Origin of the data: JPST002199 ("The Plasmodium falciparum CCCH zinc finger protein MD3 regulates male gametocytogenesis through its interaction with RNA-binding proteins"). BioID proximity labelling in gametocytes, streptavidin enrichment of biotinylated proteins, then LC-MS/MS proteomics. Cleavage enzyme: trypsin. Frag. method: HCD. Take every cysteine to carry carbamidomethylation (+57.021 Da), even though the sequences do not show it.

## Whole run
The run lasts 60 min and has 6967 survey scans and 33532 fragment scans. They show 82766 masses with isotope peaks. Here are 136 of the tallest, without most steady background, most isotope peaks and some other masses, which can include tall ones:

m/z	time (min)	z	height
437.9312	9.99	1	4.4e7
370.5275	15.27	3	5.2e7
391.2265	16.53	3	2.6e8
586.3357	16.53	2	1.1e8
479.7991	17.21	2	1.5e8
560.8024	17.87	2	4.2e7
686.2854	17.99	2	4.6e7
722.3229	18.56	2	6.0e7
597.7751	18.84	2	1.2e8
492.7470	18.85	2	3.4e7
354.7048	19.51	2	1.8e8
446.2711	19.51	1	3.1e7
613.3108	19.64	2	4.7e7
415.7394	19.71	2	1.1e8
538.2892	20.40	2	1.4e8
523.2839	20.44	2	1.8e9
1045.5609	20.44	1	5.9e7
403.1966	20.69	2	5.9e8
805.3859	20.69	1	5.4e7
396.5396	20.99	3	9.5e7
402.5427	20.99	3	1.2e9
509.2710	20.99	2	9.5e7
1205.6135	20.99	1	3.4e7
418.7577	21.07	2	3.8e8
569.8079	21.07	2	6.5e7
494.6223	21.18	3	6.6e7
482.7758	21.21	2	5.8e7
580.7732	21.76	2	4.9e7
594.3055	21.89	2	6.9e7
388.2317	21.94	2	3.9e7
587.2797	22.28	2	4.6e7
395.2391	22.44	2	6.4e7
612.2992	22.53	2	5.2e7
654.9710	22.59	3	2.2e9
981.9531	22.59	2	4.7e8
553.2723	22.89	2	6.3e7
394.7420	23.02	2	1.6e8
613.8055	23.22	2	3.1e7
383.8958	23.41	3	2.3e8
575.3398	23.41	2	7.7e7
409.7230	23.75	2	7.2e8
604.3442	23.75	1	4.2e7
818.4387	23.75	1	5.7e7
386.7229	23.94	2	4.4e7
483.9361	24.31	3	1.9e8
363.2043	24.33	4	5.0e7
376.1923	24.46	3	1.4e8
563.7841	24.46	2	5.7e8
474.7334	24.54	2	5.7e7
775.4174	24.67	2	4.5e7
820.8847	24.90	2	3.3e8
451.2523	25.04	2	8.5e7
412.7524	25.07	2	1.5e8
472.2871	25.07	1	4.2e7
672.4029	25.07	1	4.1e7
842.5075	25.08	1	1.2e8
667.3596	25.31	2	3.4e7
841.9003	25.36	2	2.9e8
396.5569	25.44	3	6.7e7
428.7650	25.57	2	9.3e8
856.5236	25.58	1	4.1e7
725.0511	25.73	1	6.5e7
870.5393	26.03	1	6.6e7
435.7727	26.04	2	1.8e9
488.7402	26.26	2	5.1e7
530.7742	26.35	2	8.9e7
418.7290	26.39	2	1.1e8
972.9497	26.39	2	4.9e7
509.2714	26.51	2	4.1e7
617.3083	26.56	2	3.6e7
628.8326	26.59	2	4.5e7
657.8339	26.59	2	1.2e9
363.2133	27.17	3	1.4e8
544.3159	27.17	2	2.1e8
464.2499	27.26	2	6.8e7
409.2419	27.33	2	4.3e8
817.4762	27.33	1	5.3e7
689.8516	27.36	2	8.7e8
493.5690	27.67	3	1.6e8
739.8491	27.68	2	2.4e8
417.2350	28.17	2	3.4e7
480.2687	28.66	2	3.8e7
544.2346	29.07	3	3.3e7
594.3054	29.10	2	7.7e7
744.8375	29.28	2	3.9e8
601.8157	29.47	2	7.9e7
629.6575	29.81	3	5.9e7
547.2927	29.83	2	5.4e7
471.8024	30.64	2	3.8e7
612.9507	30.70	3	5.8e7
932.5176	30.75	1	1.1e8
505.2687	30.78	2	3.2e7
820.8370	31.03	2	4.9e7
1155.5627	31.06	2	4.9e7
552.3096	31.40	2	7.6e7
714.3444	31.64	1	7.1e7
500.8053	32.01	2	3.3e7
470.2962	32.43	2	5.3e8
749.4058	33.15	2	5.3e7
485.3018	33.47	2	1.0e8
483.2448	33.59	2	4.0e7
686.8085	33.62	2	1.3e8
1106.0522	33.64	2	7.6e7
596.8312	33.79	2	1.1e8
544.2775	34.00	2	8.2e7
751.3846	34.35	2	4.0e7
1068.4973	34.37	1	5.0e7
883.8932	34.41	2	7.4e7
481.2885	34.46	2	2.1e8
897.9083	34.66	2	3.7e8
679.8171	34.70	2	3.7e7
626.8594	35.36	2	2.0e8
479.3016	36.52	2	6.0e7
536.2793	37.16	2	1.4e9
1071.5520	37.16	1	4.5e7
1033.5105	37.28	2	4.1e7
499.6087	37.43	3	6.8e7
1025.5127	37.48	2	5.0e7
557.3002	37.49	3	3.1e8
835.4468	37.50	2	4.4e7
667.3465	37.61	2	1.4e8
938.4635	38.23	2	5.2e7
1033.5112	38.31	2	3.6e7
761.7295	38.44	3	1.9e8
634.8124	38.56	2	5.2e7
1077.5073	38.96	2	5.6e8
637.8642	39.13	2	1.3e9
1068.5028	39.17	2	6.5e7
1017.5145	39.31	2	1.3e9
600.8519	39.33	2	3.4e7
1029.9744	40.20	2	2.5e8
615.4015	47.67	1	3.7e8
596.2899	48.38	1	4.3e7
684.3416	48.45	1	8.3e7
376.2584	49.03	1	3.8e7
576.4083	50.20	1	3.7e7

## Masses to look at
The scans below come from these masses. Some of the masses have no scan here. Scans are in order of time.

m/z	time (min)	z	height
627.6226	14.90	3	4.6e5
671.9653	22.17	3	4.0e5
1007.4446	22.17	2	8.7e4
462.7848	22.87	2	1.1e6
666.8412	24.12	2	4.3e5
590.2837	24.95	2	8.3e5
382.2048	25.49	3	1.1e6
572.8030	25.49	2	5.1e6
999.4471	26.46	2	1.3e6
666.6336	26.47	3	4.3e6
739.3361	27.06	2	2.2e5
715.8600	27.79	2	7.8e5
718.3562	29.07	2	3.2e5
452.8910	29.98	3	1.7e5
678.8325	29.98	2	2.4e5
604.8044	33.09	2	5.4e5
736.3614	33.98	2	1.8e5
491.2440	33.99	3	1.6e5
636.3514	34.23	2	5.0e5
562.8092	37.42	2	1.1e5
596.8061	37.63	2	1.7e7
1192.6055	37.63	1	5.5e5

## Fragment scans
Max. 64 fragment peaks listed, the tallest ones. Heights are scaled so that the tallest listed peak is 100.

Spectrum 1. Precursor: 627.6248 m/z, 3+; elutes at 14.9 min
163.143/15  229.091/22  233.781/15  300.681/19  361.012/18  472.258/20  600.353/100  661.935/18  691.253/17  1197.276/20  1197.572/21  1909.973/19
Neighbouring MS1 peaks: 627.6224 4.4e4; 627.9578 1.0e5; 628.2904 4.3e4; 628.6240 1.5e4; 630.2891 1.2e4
Peptide matches: {"NNNLNDTHNEDPPMKK": "tentative, 60%"}
Fragment assignments: {"229.09": "b2", "300.68": "y5++", "600.35": "y5"}

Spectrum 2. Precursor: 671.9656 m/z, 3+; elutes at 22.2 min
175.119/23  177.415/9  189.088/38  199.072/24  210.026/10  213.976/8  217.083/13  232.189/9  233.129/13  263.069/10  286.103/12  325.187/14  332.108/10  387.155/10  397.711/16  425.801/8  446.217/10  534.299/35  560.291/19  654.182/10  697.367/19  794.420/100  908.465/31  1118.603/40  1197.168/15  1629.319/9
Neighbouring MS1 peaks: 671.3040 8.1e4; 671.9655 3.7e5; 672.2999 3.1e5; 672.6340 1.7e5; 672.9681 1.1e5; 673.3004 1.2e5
Peptide matches: {"DTSTNDM(+15.99)DPLNPYGSSKR": "good, 90%"}
Fragment assignments: {"175.12": "y1", "189.09": "a2", "199.07": "b2-H2O", "217.08": "b2", "263.07": "int(DM(+15.99))", "286.10": "b3-H2O", "325.19": "int(PLN)", "387.16": "b4-H2O", "397.71": "y7++", "446.22": "y8-NH3++", "534.30": "y5", "697.37": "y6", "794.42": "y7", "908.47": "y8", "1118.60": "y10"}

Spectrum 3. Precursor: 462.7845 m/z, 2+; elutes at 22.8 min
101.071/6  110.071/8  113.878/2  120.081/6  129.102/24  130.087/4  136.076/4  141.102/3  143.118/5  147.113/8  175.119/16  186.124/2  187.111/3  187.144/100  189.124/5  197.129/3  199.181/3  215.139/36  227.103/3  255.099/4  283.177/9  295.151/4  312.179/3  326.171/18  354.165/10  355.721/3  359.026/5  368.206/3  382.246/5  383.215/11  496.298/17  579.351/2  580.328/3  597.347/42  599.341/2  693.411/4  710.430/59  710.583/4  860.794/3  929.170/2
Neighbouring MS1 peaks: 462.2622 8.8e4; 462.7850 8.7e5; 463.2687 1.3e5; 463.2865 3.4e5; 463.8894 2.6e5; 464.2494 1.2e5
Peptide matches: {"TIITIAHR": "firm, 98%"}
Fragment assignments: {"110.07": "imm(H)", "175.12": "y1", "187.14": "a2", "197.13": "b2-H2O", "215.14": "b2", "295.15": "y2-NH3", "312.18": "y2", "355.72": "y6++", "383.22": "y3", "496.30": "y4", "597.35": "y5", "710.43": "y6"}

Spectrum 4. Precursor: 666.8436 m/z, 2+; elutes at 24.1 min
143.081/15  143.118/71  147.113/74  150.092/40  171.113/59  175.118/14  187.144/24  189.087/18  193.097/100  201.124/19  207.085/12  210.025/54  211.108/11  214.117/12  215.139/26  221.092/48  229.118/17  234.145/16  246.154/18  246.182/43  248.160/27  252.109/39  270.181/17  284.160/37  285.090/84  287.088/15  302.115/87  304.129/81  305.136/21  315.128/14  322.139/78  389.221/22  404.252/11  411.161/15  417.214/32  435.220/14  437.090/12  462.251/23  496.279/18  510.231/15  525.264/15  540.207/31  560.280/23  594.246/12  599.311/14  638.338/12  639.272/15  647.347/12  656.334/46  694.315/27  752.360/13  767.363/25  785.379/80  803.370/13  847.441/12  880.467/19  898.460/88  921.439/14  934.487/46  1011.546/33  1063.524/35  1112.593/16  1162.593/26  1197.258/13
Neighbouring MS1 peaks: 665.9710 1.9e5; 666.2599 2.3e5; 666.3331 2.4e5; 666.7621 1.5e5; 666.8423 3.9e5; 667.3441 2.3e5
Peptide matches: {"GYTLIEGHTDVK": "firm, 99%"}
Fragment assignments: {"147.11": "y1", "187.14": "int(TL-CO)", "193.10": "a2", "215.14": "int(TL)", "221.09": "b2", "246.18": "y2", "304.13": "b3-H2O", "322.14": "b3", "411.16": "int(GHTD)", "417.21": "b4-H2O", "435.22": "b4", "462.25": "y4", "599.31": "y5", "638.34": "y11++", "656.33": "y6", "767.36": "y7-H2O", "785.38": "y7", "898.46": "y8", "1011.55": "y9", "1112.59": "y10"}
Likely interfering peptide: AVVESSLNEAVSK, charge 2, m/z 666.85; its peaks: b2 171.11, y2 234.15, b3 270.18, y4 404.25, y9 934.49, y10 1063.52, y11 1162.59

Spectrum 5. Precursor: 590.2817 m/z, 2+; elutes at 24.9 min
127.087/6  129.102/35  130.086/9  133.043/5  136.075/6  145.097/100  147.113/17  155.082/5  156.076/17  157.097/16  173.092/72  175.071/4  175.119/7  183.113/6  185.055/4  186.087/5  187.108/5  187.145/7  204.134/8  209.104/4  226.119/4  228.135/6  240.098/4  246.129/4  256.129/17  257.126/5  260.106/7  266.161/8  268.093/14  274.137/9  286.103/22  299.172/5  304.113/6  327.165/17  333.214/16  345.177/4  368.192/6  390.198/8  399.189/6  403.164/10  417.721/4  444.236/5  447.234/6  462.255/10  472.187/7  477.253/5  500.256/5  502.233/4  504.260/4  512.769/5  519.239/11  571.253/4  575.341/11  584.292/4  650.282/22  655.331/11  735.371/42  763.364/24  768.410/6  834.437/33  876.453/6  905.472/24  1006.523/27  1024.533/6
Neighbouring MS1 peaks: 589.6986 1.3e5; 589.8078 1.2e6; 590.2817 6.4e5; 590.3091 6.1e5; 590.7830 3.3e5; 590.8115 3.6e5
Peptide matches: {"DSTLIMEGEGK": "firm, 99%"}
Fragment assignments: {"129.10": "y1-H2O", "130.09": "y1-NH3", "147.11": "y1", "175.07": "a2", "185.06": "b2-H2O", "187.11": "y2-NH3", "204.13": "y2", "286.10": "b3-H2O", "304.11": "b3", "390.20": "y4", "399.19": "b4-H2O", "519.24": "y5", "650.28": "y6", "763.36": "y7", "876.45": "y8"}

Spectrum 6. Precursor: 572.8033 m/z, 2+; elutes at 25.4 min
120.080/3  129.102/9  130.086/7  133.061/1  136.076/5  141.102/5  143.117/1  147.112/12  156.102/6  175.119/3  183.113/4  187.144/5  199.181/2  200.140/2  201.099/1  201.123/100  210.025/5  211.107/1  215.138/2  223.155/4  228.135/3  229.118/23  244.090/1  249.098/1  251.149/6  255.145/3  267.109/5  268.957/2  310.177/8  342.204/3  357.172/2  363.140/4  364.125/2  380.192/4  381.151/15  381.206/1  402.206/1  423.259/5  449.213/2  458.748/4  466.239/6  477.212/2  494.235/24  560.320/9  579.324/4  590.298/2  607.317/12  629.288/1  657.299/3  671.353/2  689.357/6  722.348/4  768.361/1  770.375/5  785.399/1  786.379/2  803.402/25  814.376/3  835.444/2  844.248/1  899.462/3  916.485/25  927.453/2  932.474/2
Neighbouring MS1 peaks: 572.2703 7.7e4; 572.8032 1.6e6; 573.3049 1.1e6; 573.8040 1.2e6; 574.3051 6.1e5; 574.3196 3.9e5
Peptide matches: {"DIINEHIYK": "firm, 99%"}
Fragment assignments: {"129.10": "y1-H2O", "130.09": "y1-NH3", "136.08": "imm(Y)", "147.11": "y1", "200.14": "int(IN-CO)", "201.12": "a2", "211.11": "b2-H2O", "223.16": "int(HI-CO)", "228.14": "int(IN)", "229.12": "b2", "244.09": "int(NE)", "249.10": "int(EH-H2O)", "251.15": "int(HI)", "267.11": "int(EH)", "310.18": "y2", "342.20": "b3", "363.14": "int(NEH-H2O)", "380.19": "int(EHI)", "381.15": "int(NEH)", "402.21": "y6++", "423.26": "y3", "458.75": "y7++", "494.24": "int(INEH)", "560.32": "y4", "671.35": "y5-H2O", "689.36": "y5", "722.35": "b6", "785.40": "y6-H2O", "786.38": "y6-NH3", "803.40": "y6", "899.46": "y7-NH3", "916.49": "y7"}

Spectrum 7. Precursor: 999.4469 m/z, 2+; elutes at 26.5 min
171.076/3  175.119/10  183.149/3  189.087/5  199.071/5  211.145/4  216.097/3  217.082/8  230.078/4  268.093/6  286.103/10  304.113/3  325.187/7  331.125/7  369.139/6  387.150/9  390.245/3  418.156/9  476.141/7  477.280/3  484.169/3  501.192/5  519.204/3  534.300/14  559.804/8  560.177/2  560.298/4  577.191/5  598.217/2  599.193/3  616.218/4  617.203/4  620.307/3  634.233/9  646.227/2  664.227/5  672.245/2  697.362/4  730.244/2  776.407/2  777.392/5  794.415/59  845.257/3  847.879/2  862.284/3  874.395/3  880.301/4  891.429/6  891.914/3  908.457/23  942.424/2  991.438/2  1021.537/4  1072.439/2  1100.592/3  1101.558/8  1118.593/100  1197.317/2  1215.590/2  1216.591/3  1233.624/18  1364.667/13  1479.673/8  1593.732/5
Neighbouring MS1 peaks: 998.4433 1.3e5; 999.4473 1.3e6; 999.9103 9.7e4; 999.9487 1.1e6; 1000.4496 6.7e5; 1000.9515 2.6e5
Relative to scan 2, this peptide measures about 16.00 Da lighter. Recurring here: scan 2's b2, y1, y5, y6, y7, y8 and y10.
Peptide matches: {"DTSTNDMDPLNPYGSSKR": "firm, 99%"}
Fragment assignments: {"175.12": "y1", "183.15": "int(PL-CO)", "189.09": "a2", "199.07": "b2-H2O", "211.15": "int(PL)", "216.10": "int(TN)", "217.08": "b2", "230.08": "int(ND)", "286.10": "b3-H2O", "304.11": "b3", "325.19": "int(PLN)", "331.13": "int(TND)", "387.15": "b4-H2O", "390.25": "y3", "418.16": "int(STND)", "476.14": "int(NDMD)", "477.28": "y4", "501.19": "b5-H2O", "519.20": "b5", "534.30": "y5", "559.80": "y10++", "616.22": "b6-H2O", "617.20": "b6-NH3", "620.31": "int(PYGSSK)", "634.23": "b6", "697.36": "y6", "776.41": "y7-H2O", "777.39": "y7-NH3", "794.42": "y7", "862.28": "b8-H2O", "880.30": "b8", "891.43": "y8-NH3", "908.46": "y8", "1021.54": "y9", "1100.59": "y10-H2O", "1101.56": "y10-NH3", "1118.59": "y10", "1216.59": "y11-NH3", "1233.62": "y11", "1364.67": "y12", "1479.67": "y13", "1593.73": "y14"}

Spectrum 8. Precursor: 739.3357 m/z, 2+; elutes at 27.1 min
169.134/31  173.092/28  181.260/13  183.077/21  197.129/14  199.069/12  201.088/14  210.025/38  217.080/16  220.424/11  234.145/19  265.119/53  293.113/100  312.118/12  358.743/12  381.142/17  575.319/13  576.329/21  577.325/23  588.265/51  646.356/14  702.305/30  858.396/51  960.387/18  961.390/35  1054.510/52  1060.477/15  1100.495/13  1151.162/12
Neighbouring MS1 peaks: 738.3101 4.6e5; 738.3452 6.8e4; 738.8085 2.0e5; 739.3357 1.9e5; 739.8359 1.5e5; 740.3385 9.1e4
Peptide matches: {"YEMPVGVNPNDDK": "good, 90%"}
Fragment assignments: {"169.13": "int(PV-CO)", "197.13": "int(PV)", "265.12": "a2", "293.11": "b2", "588.27": "y5", "702.31": "y6", "858.40": "y8", "1054.51": "y10"}

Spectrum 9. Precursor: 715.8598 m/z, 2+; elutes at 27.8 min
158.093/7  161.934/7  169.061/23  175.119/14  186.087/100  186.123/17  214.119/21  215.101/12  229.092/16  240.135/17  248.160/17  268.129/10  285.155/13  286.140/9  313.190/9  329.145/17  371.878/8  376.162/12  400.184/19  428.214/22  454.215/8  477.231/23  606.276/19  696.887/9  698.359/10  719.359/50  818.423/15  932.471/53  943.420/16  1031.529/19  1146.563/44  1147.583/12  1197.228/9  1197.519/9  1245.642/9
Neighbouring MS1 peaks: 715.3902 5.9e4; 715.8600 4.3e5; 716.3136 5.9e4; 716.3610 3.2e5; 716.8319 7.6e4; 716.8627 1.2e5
Peptide matches: {"ANVDVNVLENDTK": "firm, 99%"}
Fragment assignments: {"158.09": "a2", "169.06": "b2-NH3", "186.09": "b2", "186.12": "int(NV-CO)", "214.12": "int(NV)", "215.10": "int(VD)", "248.16": "y2", "268.13": "b3-NH3", "285.16": "b3", "313.19": "int(VNV)", "329.15": "int(NVD)", "400.18": "b4", "428.21": "int(NVDV)", "477.23": "y4", "606.28": "y5", "719.36": "y6", "818.42": "y7", "932.47": "y8", "1031.53": "y9", "1146.56": "y10", "1245.64": "y11"}

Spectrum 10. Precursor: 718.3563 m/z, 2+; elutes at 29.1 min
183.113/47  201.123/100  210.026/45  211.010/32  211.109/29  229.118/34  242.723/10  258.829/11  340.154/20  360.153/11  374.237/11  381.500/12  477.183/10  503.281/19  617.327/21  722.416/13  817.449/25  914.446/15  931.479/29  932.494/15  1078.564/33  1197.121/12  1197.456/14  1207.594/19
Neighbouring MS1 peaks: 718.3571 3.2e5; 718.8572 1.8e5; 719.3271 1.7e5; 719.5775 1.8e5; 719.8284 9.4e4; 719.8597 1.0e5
Peptide matches: {"EVEFNSLNENIK": "firm, 99%"}
Fragment assignments: {"201.12": "a2", "211.11": "b2-H2O", "229.12": "b2", "340.15": "b3-H2O", "374.24": "y3", "503.28": "y4", "617.33": "y5", "817.45": "y7", "914.45": "y8-NH3", "931.48": "y8", "1078.56": "y9", "1207.59": "y10"}

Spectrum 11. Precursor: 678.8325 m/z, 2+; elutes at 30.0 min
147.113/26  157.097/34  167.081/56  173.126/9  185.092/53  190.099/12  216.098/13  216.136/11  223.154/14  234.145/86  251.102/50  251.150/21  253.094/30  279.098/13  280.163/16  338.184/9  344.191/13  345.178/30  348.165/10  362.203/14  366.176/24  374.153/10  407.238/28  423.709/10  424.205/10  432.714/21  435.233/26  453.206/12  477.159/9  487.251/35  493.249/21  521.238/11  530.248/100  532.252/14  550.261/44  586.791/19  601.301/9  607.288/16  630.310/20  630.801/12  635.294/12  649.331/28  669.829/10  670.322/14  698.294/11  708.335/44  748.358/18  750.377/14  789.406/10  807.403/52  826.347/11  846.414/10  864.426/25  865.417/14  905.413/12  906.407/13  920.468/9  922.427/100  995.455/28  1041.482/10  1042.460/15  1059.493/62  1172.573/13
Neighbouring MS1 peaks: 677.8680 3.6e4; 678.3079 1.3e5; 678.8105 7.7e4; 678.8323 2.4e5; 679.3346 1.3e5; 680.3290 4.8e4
Peptide matches: {"PSLHDVTNMQSK": "firm, 99%"}
Fragment assignments: {"147.11": "y1", "157.10": "a2", "167.08": "b2-H2O", "185.09": "b2", "216.10": "int(TN)", "216.14": "y2-H2O", "223.15": "int(LH-CO)", "234.15": "y2", "251.15": "int(LH)", "253.09": "int(HD)", "280.16": "b3-H2O", "338.18": "int(SLH)", "344.19": "y3-H2O", "345.18": "y3-NH3", "362.20": "y3", "366.18": "int(LHD)", "407.24": "a4", "423.71": "b8-H2O++", "424.21": "b8-NH3++", "432.71": "b8++", "435.23": "b4", "453.21": "y8-NH3++", "493.25": "y4", "521.24": "y9-H2O++", "530.25": "y9++", "532.25": "b5-H2O", "550.26": "b5", "586.79": "y10++", "607.29": "y5", "630.31": "y11++", "649.33": "b6", "669.83": "precursor-H2O++", "670.32": "precursor-NH3++", "708.34": "y6", "750.38": "b7", "807.40": "y7", "846.41": "b8-H2O", "864.43": "b8", "905.41": "y8-NH3", "922.43": "y8", "995.46": "b9", "1041.48": "y9-H2O", "1042.46": "y9-NH3", "1059.49": "y9", "1172.57": "y10"}

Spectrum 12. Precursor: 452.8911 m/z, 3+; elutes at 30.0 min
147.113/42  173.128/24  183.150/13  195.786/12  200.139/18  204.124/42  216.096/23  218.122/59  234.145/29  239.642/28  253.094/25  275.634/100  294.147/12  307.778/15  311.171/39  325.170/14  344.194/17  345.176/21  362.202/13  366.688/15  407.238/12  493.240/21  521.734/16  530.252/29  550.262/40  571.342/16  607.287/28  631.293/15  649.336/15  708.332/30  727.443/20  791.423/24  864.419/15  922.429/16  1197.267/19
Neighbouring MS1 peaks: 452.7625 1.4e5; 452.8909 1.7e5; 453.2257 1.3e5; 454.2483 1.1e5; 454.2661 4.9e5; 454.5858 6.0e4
Same neutral mass as scan 11, at another charge and at about the same time. Shared peaks include that scan's y1, y2, y3, y4, y5, y6, y8 and y9++.
Peptide matches: {"PSLHDVTNMQSK": "firm, 99%"}
Fragment assignments: {"147.11": "y1", "216.10": "int(TN)", "218.12": "b4++", "234.15": "y2", "253.09": "int(HD)", "275.63": "b5++", "325.17": "b6++", "344.19": "y3-H2O", "345.18": "y3-NH3", "362.20": "y3", "366.69": "b7-H2O++", "493.24": "y4", "521.73": "y9-NH3++", "530.25": "y9++", "550.26": "b5", "607.29": "y5", "649.34": "b6", "708.33": "y6", "864.42": "b8", "922.43": "y8"}

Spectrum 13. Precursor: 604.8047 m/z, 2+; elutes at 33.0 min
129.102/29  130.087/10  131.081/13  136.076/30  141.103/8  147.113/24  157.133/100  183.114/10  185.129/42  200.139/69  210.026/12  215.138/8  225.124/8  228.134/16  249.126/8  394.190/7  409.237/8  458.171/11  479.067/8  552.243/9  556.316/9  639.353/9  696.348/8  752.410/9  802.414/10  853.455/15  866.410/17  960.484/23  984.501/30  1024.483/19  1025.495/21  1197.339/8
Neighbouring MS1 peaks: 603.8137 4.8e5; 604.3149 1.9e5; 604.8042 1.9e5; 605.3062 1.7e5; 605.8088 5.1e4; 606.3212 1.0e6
Peptide matches: {"ALSAYM(+15.99)FYVK": "firm, 99%"}
Fragment assignments: {"129.10": "y1-H2O", "130.09": "y1-NH3", "136.08": "imm(Y)", "147.11": "y1", "157.13": "a2", "185.13": "b2", "556.32": "y4", "639.35": "y5-CH4SO", "802.41": "y6-CH4SO", "866.41": "y6", "960.48": "y8-CH4SO", "1024.48": "y8"}

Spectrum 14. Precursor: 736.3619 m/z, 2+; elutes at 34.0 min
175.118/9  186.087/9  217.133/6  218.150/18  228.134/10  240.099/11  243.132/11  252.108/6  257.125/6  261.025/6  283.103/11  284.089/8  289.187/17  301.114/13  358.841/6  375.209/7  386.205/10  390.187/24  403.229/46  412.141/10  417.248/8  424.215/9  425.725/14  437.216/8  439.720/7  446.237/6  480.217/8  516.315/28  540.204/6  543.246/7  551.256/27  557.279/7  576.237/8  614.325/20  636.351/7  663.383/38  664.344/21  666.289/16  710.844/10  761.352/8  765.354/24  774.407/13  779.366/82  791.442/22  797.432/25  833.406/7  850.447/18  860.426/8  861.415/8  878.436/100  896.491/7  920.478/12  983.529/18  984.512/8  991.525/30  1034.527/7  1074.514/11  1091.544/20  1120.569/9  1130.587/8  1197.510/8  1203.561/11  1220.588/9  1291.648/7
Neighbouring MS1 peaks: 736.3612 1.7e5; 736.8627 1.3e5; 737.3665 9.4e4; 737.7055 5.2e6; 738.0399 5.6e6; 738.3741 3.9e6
Peptide matches: {"EDPFSVSHIIGDR": "good, 90%"}
Fragment assignments: {"175.12": "y1", "557.28": "y10-NH3++", "576.24": "b5", "614.33": "y11++", "797.43": "y7", "896.49": "y8", "983.53": "y9", "1130.59": "y10"}

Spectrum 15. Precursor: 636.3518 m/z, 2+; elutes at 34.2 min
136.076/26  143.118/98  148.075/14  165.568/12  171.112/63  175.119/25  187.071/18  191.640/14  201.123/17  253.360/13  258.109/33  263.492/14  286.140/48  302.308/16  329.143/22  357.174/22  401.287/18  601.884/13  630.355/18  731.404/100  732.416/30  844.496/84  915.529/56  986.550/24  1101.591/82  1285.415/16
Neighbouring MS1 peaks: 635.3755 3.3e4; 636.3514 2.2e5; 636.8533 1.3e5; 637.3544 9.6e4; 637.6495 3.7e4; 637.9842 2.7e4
Peptide matches: {"AVDAAITNDLLR": "firm, 99%"}
Fragment assignments: {"143.12": "a2", "171.11": "b2", "175.12": "y1", "187.07": "int(DA)", "258.11": "int(DAA)", "286.14": "b3", "357.17": "b4", "401.29": "y3", "630.36": "y5", "731.40": "y6", "844.50": "y7", "915.53": "y8", "986.55": "y9", "1101.59": "y10"}

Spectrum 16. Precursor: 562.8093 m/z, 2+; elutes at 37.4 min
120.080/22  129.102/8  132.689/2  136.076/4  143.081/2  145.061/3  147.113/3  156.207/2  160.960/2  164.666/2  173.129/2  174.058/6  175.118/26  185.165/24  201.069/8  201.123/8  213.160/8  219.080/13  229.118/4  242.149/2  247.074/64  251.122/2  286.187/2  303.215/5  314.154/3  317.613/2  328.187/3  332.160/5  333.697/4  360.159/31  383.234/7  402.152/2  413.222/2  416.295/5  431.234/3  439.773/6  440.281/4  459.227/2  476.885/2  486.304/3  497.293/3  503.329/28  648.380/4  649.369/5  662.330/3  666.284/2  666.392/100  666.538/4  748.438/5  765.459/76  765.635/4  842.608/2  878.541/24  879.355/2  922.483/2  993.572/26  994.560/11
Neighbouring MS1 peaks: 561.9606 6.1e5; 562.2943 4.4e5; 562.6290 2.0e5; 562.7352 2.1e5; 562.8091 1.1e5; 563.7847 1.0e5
Peptide matches: {"MDIVYSLKR": "firm, 99%"}
Fragment assignments: {"136.08": "imm(Y)", "173.13": "int(SL-CO)", "175.12": "y1", "185.17": "int(IV-CO)", "201.12": "int(SL)", "213.16": "int(IV)", "219.08": "a2", "229.12": "int(DI)", "247.07": "b2", "286.19": "y2-NH3", "303.22": "y2", "328.19": "int(DIV)", "332.16": "a3", "333.70": "y5++", "360.16": "b3", "383.23": "y6++", "416.30": "y3", "431.23": "a4", "439.77": "y7++", "459.23": "b4", "486.30": "y4-NH3", "497.29": "y8++", "503.33": "y4", "648.38": "y5-H2O", "649.37": "y5-NH3", "666.39": "y5", "748.44": "y6-NH3", "765.46": "y6", "878.54": "y7", "993.57": "y8"}

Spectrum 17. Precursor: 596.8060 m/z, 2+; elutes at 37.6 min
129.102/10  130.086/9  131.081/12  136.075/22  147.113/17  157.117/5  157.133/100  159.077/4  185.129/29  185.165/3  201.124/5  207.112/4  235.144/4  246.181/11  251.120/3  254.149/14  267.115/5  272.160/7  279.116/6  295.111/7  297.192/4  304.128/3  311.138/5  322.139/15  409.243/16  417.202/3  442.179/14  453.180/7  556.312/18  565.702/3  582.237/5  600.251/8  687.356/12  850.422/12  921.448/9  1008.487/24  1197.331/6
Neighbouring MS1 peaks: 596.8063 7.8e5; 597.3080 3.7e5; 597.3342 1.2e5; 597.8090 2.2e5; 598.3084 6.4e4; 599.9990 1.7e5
Compared with scan 13, this peptide measures about 16.00 Da lighter. Shared peaks include that scan's b2, y1 and y4. Shifted by that mass: scan 13's y6 to 850.42, y8 to 1008.49.
Peptide matches: {"ALSAYMFYVK": "firm, 99%"}
Fragment assignments: {"129.10": "y1-H2O", "130.09": "y1-NH3", "131.08": "int(SA-CO)", "136.08": "imm(Y)", "147.11": "y1", "157.13": "a2", "159.08": "int(SA)", "185.13": "b2", "201.12": "int(LS)", "246.18": "y2", "251.12": "int(MF-CO)", "254.15": "b3-H2O", "267.12": "int(YM-CO)", "272.16": "b3", "279.12": "int(MF)", "295.11": "int(YM)", "304.13": "int(SAY-H2O)", "311.14": "int(FY)", "322.14": "int(SAY)", "409.24": "y3", "417.20": "y6-NH3++", "442.18": "int(YMF)", "453.18": "int(SAYM)", "556.31": "y4", "687.36": "y5", "850.42": "y6", "921.45": "y7", "1008.49": "y8"}

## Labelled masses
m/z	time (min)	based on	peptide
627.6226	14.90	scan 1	NNNLNDTHNEDPPMKK (uncertain)
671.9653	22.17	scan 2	DTSTNDM(+15.99)DPLNPYGSSKR
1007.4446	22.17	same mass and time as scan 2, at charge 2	DTSTNDM(+15.99)DPLNPYGSSKR
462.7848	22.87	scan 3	TIITIAHR
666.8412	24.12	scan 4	GYTLIEGHTDVK
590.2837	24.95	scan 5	DSTLIMEGEGK
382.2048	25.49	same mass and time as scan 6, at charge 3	DIINEHIYK
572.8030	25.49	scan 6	DIINEHIYK
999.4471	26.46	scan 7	DTSTNDMDPLNPYGSSKR
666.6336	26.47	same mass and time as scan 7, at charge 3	DTSTNDMDPLNPYGSSKR
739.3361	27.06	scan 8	YEMPVGVNPNDDK
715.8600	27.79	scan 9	ANVDVNVLENDTK
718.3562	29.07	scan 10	EVEFNSLNENIK
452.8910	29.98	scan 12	PSLHDVTNMQSK
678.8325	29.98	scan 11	PSLHDVTNMQSK
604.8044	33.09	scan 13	ALSAYM(+15.99)FYVK
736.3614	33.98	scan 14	EDPFSVSHIIGDR
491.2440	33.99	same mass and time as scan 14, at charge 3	EDPFSVSHIIGDR
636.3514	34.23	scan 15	AVDAAITNDLLR
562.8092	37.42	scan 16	MDIVYSLKR
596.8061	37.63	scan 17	ALSAYMFYVK
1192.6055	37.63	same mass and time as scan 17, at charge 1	ALSAYMFYVK